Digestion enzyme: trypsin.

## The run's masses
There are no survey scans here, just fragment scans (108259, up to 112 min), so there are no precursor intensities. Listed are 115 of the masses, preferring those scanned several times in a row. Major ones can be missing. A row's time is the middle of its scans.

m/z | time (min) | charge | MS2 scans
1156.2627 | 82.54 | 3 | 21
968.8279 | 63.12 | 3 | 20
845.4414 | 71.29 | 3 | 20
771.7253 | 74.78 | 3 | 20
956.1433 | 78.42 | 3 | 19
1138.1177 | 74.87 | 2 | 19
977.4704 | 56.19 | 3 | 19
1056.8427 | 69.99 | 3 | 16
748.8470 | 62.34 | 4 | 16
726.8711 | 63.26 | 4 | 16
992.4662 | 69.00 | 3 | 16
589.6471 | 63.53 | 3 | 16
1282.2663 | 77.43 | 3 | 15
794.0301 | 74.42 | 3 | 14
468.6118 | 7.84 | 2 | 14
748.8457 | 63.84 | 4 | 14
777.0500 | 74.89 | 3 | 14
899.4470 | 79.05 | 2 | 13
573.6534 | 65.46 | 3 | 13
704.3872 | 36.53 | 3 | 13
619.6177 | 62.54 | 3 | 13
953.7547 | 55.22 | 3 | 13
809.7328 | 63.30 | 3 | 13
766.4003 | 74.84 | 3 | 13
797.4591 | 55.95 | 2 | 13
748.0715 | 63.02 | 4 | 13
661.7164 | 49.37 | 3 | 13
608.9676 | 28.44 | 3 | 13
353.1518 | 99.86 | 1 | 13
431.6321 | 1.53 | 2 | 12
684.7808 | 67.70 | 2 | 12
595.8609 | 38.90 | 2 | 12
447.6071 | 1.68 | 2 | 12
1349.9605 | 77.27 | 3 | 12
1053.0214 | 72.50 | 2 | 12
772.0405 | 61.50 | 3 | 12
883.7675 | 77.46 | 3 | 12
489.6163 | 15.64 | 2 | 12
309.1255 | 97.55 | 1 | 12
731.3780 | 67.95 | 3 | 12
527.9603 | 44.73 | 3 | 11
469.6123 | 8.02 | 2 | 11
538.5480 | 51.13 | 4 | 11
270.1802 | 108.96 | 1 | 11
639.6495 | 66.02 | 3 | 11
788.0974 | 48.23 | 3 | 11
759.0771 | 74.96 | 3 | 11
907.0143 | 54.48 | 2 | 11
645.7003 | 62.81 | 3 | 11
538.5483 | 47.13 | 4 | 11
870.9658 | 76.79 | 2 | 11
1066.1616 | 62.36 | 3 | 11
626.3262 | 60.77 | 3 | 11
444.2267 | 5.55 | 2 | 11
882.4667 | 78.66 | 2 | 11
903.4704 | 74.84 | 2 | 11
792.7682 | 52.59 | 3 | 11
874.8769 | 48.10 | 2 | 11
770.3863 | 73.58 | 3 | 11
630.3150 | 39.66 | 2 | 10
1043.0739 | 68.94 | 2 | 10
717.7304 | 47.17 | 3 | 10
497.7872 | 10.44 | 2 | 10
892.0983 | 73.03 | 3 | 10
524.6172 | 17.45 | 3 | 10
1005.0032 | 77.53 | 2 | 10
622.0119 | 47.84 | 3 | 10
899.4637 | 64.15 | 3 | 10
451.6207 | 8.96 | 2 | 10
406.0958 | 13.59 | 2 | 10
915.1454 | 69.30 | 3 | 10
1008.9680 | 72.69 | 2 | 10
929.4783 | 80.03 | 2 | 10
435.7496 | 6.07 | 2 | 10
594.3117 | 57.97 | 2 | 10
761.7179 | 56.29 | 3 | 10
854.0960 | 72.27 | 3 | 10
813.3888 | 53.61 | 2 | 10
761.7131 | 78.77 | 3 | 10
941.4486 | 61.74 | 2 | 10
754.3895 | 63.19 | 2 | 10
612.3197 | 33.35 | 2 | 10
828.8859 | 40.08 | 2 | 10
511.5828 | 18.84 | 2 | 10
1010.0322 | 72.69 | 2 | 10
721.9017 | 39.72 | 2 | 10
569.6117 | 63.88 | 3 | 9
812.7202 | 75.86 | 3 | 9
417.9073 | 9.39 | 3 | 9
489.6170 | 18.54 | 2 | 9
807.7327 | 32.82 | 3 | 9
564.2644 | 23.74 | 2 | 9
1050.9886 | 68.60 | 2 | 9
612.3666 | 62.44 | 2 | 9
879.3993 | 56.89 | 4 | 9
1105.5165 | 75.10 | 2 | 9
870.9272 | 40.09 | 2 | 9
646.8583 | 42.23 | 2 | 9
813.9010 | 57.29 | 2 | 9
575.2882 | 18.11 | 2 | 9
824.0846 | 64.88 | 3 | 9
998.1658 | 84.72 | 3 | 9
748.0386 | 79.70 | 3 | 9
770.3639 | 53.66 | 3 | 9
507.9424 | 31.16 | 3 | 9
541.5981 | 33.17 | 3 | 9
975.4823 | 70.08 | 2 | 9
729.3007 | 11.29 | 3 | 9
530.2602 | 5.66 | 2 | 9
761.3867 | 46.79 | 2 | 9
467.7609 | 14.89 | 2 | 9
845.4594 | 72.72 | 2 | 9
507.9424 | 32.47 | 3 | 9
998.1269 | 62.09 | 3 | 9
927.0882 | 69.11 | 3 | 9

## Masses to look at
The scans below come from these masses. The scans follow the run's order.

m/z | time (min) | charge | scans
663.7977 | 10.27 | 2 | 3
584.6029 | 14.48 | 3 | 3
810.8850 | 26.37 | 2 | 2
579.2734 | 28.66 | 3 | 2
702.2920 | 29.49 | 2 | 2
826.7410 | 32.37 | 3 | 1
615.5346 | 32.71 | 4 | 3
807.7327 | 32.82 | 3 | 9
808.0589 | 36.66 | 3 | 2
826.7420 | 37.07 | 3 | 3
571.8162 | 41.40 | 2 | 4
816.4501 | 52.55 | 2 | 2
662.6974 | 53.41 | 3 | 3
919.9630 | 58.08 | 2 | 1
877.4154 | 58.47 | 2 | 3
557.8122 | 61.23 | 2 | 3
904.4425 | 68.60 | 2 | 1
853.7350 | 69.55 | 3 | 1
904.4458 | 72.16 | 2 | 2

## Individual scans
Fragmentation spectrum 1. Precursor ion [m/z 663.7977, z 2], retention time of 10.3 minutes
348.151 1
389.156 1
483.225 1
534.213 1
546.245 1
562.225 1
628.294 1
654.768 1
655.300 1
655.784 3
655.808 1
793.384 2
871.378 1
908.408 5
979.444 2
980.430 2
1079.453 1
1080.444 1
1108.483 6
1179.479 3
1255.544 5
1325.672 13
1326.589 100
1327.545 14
Annotation: 793.384 is y6+, 908.408 is y7+, 979.444 is y8+, 1108.483 is y9+, 1255.544 is y10+, 628.294 is y10++, 348.151 is b3+, 534.213 is b5+, 1079.453 is b9+, 546.245 is y9-NH3++, 655.300 is prec-NH3++, 1326.589 is prec+, 655.808 is prec-NH3++ M+1
Hits:
1. AFEADEREMTK (prob. 0.99)

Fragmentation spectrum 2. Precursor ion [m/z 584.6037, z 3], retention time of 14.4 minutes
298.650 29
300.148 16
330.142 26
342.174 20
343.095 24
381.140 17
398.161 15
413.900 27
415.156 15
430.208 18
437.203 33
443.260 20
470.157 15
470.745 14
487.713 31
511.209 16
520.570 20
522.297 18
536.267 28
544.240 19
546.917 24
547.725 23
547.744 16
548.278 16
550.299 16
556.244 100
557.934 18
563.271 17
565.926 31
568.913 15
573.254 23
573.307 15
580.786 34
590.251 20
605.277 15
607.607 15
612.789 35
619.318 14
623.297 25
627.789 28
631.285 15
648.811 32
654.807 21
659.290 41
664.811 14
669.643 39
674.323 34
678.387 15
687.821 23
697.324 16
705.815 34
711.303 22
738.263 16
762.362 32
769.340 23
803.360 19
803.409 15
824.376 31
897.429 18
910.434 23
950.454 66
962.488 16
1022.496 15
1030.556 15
Annotation: 659.290 is y5+, 330.142 is y5++, 430.208 is y7++, 487.713 is y8++, 556.244 is y9++, 612.789 is y10++, 705.815 is y12++, 762.362 is y13++, 342.174 is b3+, 910.434 is y8-CH4SO+, 547.744 is y9-NH3++, 580.786 is y10-CH4SO++, 511.209 is b5-NH3+, 623.297 is b6-H2O+, 563.271 is prec-CH4SO+++
Hits:
1. NNLDAIHDTVHEM[+15.9949]AR (prob. 0.99)

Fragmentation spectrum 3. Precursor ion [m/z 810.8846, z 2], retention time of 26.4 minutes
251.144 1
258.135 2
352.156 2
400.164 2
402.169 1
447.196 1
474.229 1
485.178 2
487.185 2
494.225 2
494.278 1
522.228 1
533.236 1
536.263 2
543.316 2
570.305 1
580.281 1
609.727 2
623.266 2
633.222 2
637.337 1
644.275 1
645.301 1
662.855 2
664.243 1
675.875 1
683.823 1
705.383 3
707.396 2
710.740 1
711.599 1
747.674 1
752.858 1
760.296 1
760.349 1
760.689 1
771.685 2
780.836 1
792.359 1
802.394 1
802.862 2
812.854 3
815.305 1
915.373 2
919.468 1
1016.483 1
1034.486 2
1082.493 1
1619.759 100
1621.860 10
Annotation: no ion series assigned
Hits: no peptide assigned

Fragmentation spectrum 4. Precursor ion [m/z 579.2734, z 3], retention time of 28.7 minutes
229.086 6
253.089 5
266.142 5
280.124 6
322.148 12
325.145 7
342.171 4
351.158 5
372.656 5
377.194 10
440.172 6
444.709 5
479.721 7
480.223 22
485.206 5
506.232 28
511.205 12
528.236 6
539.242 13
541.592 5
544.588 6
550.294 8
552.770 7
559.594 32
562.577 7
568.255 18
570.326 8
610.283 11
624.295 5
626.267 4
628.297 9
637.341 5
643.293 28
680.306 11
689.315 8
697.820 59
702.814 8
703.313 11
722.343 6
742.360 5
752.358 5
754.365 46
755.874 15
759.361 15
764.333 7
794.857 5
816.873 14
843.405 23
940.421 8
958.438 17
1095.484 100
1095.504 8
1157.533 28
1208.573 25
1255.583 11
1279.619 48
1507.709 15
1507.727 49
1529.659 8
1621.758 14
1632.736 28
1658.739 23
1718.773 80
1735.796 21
Relative to scan 2, the neutral mass is about 15.99 Da lighter. Shared peaks include scan 2's b3+. Moved by the same mass, divided by the ion's charge: scan 2's y5+ to 643.293, y5++ to 322.148, y8++ to 479.721, y12++ to 697.820, y13++ to 754.365.
Annotation: 377.194 is y3+, 506.232 is y4+, 643.293 is y5+, 322.148 is y5++, 742.360 is y6+, 843.405 is y7+, 958.438 is y8+, 479.721 is y8++, 1095.504 is y9+, 1208.573 is y10+, 1279.619 is y11+, 697.820 is y12++, 1507.727 is y13+, 754.365 is y13++, 1621.758 is y14+, 342.171 is b3+, 528.236 is b5+, 680.306 is b12++, 626.267 is y5-NH3+, 940.421 is y8-H2O+, 539.242 is y9-H2O++, 689.315 is y12-NH3++, 325.145 is b3-NH3+, 440.172 is b4-NH3+, 511.205 is b5-NH3+, 624.295 is b6-NH3+, 1735.796 is prec+, 253.089 is internal-HD
Hits:
1. NNLDAIHDTVHEMAR (prob. 0.99)

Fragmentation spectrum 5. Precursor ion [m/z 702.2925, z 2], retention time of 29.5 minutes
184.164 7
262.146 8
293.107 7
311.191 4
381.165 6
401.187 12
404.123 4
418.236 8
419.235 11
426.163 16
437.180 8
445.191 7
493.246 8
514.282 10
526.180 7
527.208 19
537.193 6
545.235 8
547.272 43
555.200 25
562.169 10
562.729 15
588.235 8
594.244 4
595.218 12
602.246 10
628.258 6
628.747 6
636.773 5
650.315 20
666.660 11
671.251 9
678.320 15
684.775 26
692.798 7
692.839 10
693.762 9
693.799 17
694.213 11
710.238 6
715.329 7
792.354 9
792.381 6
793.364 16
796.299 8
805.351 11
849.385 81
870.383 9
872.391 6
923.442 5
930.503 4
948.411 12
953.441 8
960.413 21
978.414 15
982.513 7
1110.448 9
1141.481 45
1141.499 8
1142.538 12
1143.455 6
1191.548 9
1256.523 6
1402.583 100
Annotation: 262.146 is y2+, 418.236 is y4+, 547.272 is y5+, 678.320 is y6+, 792.354 is y7+, 849.385 is y8+, 978.414 is y9+, 1141.499 is y10+, 1256.523 is y11+, 628.747 is y11++, 426.163 is b3+, 555.200 is b4+, 960.413 is y9-H2O+, 562.729 is y10-NH3++, 537.193 is b4-H2O+, 527.208 is a4+, 693.799 is prec-NH3++
Hits:
1. FDYEGNMEGVSR (prob. 0.99)

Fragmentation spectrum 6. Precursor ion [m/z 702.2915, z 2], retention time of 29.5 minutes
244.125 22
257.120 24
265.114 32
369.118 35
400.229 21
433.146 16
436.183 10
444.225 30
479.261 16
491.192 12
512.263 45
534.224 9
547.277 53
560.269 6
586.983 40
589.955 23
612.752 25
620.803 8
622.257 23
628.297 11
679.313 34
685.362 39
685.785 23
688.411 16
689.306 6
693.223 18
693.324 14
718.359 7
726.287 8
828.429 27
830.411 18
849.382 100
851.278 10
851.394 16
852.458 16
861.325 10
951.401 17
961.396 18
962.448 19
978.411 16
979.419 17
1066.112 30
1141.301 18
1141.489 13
The same precursor as scan 5 and at about the same time. The peaks in common include scan 5's y5+, y8+, y9+ and y10+.
Annotation: 547.277 is y5+, 849.382 is y8+, 978.411 is y9+, 1141.489 is y10+, 726.287 is b6+, 400.229 is y4-H2O+, 961.396 is y9-NH3+, 979.419 is y9+ M+1
Hits:
1. FDYEGNMEGVSR (prob. 0.90)

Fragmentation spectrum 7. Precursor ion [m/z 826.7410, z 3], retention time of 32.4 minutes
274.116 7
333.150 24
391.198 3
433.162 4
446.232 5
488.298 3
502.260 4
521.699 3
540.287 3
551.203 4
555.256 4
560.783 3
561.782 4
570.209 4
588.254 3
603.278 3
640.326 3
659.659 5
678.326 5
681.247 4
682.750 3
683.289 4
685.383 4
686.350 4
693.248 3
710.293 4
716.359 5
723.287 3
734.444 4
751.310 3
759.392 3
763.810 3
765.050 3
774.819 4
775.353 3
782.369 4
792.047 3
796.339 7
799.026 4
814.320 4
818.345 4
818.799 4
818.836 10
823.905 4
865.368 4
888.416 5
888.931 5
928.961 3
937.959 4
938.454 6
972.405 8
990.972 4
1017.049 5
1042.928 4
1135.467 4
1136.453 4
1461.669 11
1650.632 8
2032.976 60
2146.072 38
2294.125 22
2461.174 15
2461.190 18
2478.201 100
Annotation: 488.298 is y4+, 560.783 is y9++, 1461.669 is y12+, 823.905 is y14++, 888.416 is y15++, 937.959 is y16++, 2032.976 is y18+, 2146.072 is y19+, 765.050 is y20+++, 333.150 is b3+, 446.232 is b4+, 928.961 is y16-H2O++, 686.350 is b7-NH3+, 2478.201 is prec+, 938.454 is y16++ M+1
Hits:
1. NAFIGTVEGKPEDTAC[+57.0215]D[+57.0215]KVIEK (prob. 0.20)
2. NAFIGTVEGKPEDTAC[+57.0215]DK[+57.0215]VIEK (prob. 0.15)
3. something unlisted (prob. 0.65)

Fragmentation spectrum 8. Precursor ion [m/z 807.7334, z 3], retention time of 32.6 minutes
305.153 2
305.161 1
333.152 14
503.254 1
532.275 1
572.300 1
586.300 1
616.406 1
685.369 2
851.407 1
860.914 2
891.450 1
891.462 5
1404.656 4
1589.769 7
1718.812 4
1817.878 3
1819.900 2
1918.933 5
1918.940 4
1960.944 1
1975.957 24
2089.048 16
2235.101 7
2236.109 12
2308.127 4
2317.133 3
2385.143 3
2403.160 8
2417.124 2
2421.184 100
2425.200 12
Annotation: 616.406 is y5+, 891.462 is y7+, 532.275 is y9++, 1404.656 is y12+, 1589.769 is y14+, 1718.812 is y15+, 1817.878 is y16+, 1918.940 is y17+, 1975.957 is y18+, 2089.048 is y19+, 2236.109 is y20+, 333.152 is b3+, 503.254 is b5+, 851.407 is y15-NH3++, 586.300 is b6-H2O+, 685.369 is b7-H2O+, 305.161 is a3+, 2421.184 is prec+
Hits:
1. NAFIGTVEGKPEDTAC[+57.0215]DKVIEK (prob. 0.99)

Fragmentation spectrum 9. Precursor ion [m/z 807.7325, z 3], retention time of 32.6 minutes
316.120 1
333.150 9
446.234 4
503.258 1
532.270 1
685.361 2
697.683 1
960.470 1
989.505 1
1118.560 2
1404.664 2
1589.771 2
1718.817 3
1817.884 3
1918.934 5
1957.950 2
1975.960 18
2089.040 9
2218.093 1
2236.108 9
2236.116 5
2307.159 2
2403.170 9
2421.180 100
Same precursor as scan 8 and at about the same time. Recurring here: scan 8's y12+, y14+, y15+, y16+, y17+, y18+, y19+ and y20+.
Annotation: 532.270 is y9++, 1404.664 is y12+, 1589.771 is y14+, 1718.817 is y15+, 1817.884 is y16+, 1918.934 is y17+, 1975.960 is y18+, 2089.040 is y19+, 2236.116 is y20+, 1118.560 is y20++, 2307.159 is y21+, 333.150 is b3+, 446.234 is b4+, 503.258 is b5+, 1957.950 is y18-H2O+, 2218.093 is y20-H2O+, 685.361 is b7-H2O+, 2421.180 is prec+
Hits:
1. NAFIGTVEGKPEDTAC[+57.0215]DKVIEK (prob. 0.90)

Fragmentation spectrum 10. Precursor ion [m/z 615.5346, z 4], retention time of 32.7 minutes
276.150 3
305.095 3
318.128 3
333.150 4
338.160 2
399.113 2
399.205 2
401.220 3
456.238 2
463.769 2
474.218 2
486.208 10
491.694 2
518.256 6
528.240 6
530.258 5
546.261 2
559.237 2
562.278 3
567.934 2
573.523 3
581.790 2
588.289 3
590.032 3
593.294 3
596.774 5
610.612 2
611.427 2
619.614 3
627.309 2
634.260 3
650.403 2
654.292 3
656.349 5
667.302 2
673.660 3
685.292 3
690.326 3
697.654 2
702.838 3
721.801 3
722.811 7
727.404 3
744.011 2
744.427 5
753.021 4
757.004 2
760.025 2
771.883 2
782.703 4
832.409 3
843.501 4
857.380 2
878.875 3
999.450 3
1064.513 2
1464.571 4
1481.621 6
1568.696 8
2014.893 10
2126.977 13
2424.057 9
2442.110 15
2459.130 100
Annotation: no ion series assigned
Hits: unknown

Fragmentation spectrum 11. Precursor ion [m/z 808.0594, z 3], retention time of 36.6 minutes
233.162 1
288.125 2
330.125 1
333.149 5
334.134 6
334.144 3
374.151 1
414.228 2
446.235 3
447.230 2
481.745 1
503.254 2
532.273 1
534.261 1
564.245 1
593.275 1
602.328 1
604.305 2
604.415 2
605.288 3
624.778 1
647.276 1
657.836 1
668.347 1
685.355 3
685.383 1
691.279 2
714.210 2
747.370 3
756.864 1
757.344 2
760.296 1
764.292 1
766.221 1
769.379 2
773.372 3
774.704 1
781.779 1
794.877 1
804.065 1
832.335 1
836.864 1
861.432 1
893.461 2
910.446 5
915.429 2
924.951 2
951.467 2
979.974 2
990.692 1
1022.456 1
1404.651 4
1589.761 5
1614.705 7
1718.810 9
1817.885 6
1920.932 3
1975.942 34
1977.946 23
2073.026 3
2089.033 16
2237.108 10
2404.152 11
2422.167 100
Annotation: 481.745 is y8++, 532.273 is y9++, 1404.651 is y12+, 1589.761 is y14+, 1718.810 is y15+, 1817.885 is y16+, 1975.942 is y18+, 2089.033 is y19+, 333.149 is b3+, 446.235 is b4+, 503.254 is b5+, 604.305 is b6+, 951.467 is y17-NH3++, 979.974 is y18-NH3++, 685.355 is b7-H2O+, 756.864 is b15-H2O++, 757.344 is b15-NH3++, 836.864 is b16-H2O++, 414.228 is internal-VEGK
Hits:
1. NAFIGTVEGKPEDTAC[+57.0215]DKVIEK via the M+1 peak (prob. 0.90)

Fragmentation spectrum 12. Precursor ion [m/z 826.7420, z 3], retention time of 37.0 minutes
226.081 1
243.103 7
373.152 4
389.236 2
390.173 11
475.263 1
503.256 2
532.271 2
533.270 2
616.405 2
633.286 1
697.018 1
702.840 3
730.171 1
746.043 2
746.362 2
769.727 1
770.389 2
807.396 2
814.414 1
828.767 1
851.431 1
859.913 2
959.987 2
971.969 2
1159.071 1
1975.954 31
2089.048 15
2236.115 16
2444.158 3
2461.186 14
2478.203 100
Annotation: 389.236 is y3+, 616.405 is y5+, 532.271 is y9++, 702.840 is y12++, 859.913 is y15++, 959.987 is y17++, 1975.954 is y18+, 2089.048 is y19+, 697.018 is y19+++, 2236.115 is y20+, 746.043 is y20+++, 390.173 is b3+, 503.256 is b4+, 226.081 is b2-NH3+, 373.152 is b3-NH3+, 475.263 is a4+, 2478.203 is prec+
Hits:
1. [+57.0215]-NAFIGTVEGKPEDTAC[+57.0215]DKVIEK (prob. 0.35)
2. something unlisted (prob. 0.65)

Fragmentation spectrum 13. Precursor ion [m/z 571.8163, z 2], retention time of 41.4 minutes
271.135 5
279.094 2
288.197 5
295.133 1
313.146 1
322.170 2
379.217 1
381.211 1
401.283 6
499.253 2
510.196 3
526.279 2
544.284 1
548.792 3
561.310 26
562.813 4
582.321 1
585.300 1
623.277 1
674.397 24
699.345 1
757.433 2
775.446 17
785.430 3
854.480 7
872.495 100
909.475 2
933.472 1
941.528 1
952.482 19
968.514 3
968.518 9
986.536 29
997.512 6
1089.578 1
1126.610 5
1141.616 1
Annotation: 288.197 is y2+, 401.283 is y3+, 561.310 is y4+, 674.397 is y5+, 775.446 is y6+, 872.495 is y7+, 986.536 is y8+, 271.135 is b3+, 582.321 is b6+, 968.518 is b9+, 544.284 is y4-NH3+, 757.433 is y6-H2O+, 379.217 is y6-H2O++, 854.480 is y7-H2O+, 562.813 is prec-H2O++, 313.146 is internal-NPT, 585.300 is internal-PTLC[+57.0215]I
Hits:
1. GVNPTLC[+57.0215]IIR (prob. 0.99)

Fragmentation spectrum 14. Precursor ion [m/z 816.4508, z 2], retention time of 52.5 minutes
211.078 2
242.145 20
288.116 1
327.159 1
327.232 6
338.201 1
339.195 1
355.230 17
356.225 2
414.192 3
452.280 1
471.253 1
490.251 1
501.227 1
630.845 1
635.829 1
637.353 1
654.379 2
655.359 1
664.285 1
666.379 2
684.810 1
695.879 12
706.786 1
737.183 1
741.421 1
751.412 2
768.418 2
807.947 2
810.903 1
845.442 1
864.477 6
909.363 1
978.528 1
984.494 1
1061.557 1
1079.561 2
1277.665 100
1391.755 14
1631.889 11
Annotation: 666.379 is y6+, 864.477 is y8+, 978.528 is y9+, 1079.561 is y10+, 1277.665 is y12+, 695.879 is y13++, 242.145 is b3+, 355.230 is b4+, 452.280 is b5+, 654.379 is b7+, 768.418 is b8+, 1061.557 is y10-H2O+, 807.947 is prec-NH3++, 1631.889 is prec+
Hits:
1. AAVIPTTNPTSTAIFK (prob. 0.90)

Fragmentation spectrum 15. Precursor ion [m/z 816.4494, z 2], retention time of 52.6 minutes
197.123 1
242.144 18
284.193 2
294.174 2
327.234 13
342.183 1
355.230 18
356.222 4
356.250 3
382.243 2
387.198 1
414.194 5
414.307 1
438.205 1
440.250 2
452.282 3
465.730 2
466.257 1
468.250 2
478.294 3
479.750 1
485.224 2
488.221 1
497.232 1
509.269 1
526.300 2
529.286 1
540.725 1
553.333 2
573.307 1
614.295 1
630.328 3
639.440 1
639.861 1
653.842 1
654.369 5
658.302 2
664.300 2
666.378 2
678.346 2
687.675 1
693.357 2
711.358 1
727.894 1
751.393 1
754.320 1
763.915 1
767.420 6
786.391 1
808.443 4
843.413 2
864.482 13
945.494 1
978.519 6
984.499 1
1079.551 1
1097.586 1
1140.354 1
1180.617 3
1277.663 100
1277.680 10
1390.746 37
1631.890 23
Same precursor as scan 14 and at about the same time. Recurring here: that scan's b4+, b5+, b7+, y6+, y8+, y9+, y10+ and y12+.
Annotation: 294.174 is y2+, 478.294 is y4+, 666.378 is y6+, 767.420 is y7+, 864.482 is y8+, 978.519 is y9+, 1079.551 is y10+, 1180.617 is y11+, 1277.680 is y12+, 1390.746 is y13+, 242.144 is b3+, 355.230 is b4+, 452.282 is b5+, 553.333 is b6+, 654.369 is b7+, 630.328 is y12-H2O++, 751.393 is b8-NH3+, 327.234 is a4+, 1631.890 is prec+, 284.193 is internal-AVI, 414.194 is internal-PTTN
Hits:
1. AAVIPTTNPTSTAIFK (prob. 0.99)

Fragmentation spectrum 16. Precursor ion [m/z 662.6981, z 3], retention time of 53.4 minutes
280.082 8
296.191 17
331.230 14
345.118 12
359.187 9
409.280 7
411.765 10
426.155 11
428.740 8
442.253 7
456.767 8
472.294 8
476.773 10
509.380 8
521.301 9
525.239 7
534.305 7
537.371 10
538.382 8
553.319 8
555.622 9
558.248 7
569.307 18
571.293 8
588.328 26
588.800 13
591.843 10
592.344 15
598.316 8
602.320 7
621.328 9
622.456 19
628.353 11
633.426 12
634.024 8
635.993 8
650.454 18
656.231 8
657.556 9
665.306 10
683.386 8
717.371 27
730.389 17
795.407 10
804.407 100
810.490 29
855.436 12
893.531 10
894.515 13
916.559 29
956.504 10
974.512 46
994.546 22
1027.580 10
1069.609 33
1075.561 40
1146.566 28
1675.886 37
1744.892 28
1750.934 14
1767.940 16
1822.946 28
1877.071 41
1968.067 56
Annotation: 331.230 is y3+, 588.328 is y5+, 717.371 is y6+, 359.187 is y6++, 804.407 is y7+, 974.512 is y9+, 1075.561 is y10+, 588.800 is y11++, 1744.892 is y16+, 537.371 is b5+, 650.454 is b6+, 810.490 is b7+, 1069.609 is b10+, 591.843 is b11++, 442.253 is y4-NH3+, 571.293 is y5-NH3+, 956.504 is y9-H2O+, 633.426 is b6-NH3+, 893.531 is b8-H2O+, 894.515 is b8-NH3+, 1750.934 is b16-H2O+, 1822.946 is b17-NH3+, 622.456 is a6+, 409.280 is internal-LPVV, 569.307 is internal-PVVLC[+57.0215], 592.344 is b11++ M+1
Hits:
1. KLPVVLC[+57.0215]TTGLSEEQLAK (prob. 0.99)

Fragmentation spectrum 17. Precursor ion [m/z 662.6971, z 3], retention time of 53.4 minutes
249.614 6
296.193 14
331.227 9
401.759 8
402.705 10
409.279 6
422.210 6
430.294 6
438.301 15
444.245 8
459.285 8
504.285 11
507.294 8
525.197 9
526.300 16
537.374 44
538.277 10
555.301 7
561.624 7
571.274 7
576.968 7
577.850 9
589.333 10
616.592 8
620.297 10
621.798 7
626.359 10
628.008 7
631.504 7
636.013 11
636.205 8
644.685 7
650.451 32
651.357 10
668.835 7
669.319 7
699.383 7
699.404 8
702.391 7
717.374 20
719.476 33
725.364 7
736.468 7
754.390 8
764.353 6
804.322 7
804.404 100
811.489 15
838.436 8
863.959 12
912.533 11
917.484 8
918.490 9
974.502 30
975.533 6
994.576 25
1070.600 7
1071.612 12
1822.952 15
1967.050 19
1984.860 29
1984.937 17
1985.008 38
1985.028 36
The same precursor as scan 16 and at about the same time. Recurring here: that scan's b5+, b6+, y3+, y6+, y7+ and y9+.
Annotation: 331.227 is y3+, 459.285 is y4+, 717.374 is y6+, 804.404 is y7+, 402.705 is y7++, 917.484 is y8+, 974.502 is y9+, 538.277 is y10++, 668.835 is y12++, 725.364 is y13++, 438.301 is b4+, 537.374 is b5+, 650.451 is b6+, 863.959 is y16-H2O++, 994.576 is b9-H2O+, 526.300 is b10-H2O++, 626.359 is b12-H2O++, 1822.952 is b17-NH3+, 296.193 is internal-PVV, 409.279 is internal-LPVV, 918.490 is y8+ M+1
Hits:
1. KLPVVLC[+57.0215]TTGLSEEQLAK (prob. 0.99)

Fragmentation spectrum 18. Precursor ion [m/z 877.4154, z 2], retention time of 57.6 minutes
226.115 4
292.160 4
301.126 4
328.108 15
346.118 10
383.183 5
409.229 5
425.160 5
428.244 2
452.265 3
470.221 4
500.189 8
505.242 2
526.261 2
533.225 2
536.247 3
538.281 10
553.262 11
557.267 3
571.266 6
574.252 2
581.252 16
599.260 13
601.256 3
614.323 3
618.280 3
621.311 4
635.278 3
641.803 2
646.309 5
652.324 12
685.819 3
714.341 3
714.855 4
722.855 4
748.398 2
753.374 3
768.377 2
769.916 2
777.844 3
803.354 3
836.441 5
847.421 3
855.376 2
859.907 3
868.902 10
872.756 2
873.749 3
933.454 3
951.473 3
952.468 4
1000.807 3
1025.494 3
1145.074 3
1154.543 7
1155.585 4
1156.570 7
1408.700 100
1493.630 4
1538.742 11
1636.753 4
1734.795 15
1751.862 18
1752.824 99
Annotation: 538.281 is y4+, 652.324 is y5+, 836.441 is y7+, 951.473 is y8+, 1408.700 is y13+, 346.118 is b3+, 500.189 is b5+, 599.260 is b6+, 803.354 is b8+, 1636.753 is b15+, 748.398 is y6-NH3+, 933.454 is y8-H2O+, 328.108 is b3-H2O+, 425.160 is b4-H2O+, 581.252 is b6-H2O+, 571.266 is a6+, 868.902 is prec-NH3++
Hits:
1. ESEPGVGFDALNEKYV (prob. 0.99)

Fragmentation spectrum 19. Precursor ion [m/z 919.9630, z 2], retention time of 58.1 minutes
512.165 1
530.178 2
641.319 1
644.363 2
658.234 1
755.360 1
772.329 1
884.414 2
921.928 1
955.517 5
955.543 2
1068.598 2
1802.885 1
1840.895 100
Annotation: 644.363 is y7+, 955.517 is y10+, 1068.598 is y11+, 530.178 is b5+, 658.234 is b6+, 884.414 is b8+, 512.165 is b5-H2O+
Hits:
1. ENNGDQILPDVAAAVNAK (prob. 0.90)

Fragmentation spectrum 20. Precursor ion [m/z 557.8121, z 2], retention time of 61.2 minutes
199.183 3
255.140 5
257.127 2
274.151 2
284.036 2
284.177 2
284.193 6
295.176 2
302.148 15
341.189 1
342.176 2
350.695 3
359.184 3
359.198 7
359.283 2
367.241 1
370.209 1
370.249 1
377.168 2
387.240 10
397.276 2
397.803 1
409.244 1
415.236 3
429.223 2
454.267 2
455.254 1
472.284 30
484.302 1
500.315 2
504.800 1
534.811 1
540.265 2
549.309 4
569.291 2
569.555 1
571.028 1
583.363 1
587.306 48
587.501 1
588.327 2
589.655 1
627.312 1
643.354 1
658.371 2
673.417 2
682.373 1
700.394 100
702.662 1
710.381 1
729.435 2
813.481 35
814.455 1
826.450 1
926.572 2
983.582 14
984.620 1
Annotation: 359.198 is y3+, 472.284 is y4+, 587.306 is y5+, 700.394 is y6+, 350.695 is y6++, 813.481 is y7+, 926.572 is y8+, 983.582 is y9+, 302.148 is b3+, 415.236 is b4+, 643.354 is b6+, 255.140 is y2-NH3+, 341.189 is y3-H2O+, 342.176 is y3-NH3+, 454.267 is y4-H2O+, 455.254 is y4-NH3+, 569.291 is y5-H2O+, 682.373 is y6-H2O+, 387.240 is a4+, 549.309 is prec-NH3++, 284.193 is internal-GLI, 397.276 is internal-GLIL
Hits:
1. MGLILDLSPR (prob. 0.50)
2. MGLILDISPR (prob. 0.50)

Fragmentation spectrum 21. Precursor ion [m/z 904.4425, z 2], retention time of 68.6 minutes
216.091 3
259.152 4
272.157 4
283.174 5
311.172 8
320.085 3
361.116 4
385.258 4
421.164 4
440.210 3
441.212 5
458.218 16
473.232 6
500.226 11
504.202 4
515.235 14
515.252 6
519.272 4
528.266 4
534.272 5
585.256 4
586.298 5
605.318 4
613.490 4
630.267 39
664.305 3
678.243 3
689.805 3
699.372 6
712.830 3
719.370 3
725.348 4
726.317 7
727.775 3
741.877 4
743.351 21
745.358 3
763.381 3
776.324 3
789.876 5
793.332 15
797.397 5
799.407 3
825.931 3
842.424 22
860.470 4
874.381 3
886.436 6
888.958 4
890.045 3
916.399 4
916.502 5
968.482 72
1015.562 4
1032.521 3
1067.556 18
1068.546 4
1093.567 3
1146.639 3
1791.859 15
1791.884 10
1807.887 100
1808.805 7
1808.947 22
Annotation: no ion series assigned
Hits: not identified

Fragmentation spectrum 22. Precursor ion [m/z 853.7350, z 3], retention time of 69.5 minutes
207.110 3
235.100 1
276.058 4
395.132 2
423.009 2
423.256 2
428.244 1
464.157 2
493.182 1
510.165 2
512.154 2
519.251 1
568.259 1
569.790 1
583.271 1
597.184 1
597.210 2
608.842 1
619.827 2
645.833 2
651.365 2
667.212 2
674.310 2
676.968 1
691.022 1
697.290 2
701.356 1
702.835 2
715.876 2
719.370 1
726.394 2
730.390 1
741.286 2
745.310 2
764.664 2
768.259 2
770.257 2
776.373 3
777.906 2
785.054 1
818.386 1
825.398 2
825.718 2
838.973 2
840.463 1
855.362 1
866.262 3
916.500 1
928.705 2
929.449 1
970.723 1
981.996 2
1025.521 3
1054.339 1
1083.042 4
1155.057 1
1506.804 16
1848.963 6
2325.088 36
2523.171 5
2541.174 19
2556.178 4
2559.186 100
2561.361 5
Annotation: 423.256 is y3+, 651.365 is y5+, 1506.804 is y14+, 838.973 is y16++, 1848.963 is y18+, 981.996 is y19++, 1025.521 is y20++, 1083.042 is y21++, 2325.088 is y22+, 395.132 is b3+, 510.165 is b4+, 597.184 is b5+, 768.259 is b7+, 866.262 is b8-NH3+, 207.110 is a2+, 2559.186 is prec+
Hits:
1. SFC[+57.0215]DSNGDGIGDLNGITGKLDYLK (prob. 0.90)

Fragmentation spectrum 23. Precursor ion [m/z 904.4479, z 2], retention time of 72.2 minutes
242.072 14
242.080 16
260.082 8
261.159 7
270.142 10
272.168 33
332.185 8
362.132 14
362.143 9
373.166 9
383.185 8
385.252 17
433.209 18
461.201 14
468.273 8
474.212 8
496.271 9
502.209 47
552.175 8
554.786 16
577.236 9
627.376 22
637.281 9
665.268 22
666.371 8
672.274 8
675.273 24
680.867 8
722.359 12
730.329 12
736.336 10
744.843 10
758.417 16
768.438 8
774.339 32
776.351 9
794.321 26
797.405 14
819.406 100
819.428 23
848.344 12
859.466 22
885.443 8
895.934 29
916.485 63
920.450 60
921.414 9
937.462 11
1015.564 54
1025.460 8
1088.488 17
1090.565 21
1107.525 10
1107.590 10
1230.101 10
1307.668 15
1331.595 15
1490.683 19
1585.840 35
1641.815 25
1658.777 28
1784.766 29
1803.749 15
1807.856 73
Annotation: 272.168 is y2+, 385.252 is y3+, 627.376 is y5+, 758.417 is y6+, 859.466 is y7+, 916.485 is y8+, 1015.564 is y9+, 1307.668 is y11+, 260.082 is b3+, 373.166 is b4+, 242.080 is b3-H2O+, 895.934 is prec-NH3++
Hits:
1. GSDLQYEVGTMIEIPR (prob. 0.99)

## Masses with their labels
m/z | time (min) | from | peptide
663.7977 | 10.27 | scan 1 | AFEADEREMTK
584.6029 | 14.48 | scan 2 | NNLDAIHDTVHEM[+15.9949]AR
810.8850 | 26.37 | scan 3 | unlabelled
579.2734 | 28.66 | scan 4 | NNLDAIHDTVHEMAR
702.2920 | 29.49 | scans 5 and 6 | FDYEGNMEGVSR
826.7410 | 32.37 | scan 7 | NAFIGTVEGKPEDTAC[+57.0215]D[+57.0215]KVIEK (only a guess)
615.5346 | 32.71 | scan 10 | unlabelled
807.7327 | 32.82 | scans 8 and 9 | NAFIGTVEGKPEDTAC[+57.0215]DKVIEK
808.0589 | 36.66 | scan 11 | NAFIGTVEGKPEDTAC[+57.0215]DKVIEK via the M+1 peak
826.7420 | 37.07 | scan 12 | [+57.0215]-NAFIGTVEGKPEDTAC[+57.0215]DKVIEK (only a guess)
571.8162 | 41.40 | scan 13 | GVNPTLC[+57.0215]IIR
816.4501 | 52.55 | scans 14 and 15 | AAVIPTTNPTSTAIFK
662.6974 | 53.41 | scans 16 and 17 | KLPVVLC[+57.0215]TTGLSEEQLAK
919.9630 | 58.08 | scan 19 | ENNGDQILPDVAAAVNAK
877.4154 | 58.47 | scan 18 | ESEPGVGFDALNEKYV
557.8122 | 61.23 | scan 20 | MGLILDLSPR (I or L uncertain)
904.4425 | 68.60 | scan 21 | unlabelled
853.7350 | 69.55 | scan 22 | SFC[+57.0215]DSNGDGIGDLNGITGKLDYLK
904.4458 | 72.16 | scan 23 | GSDLQYEVGTMIEIPR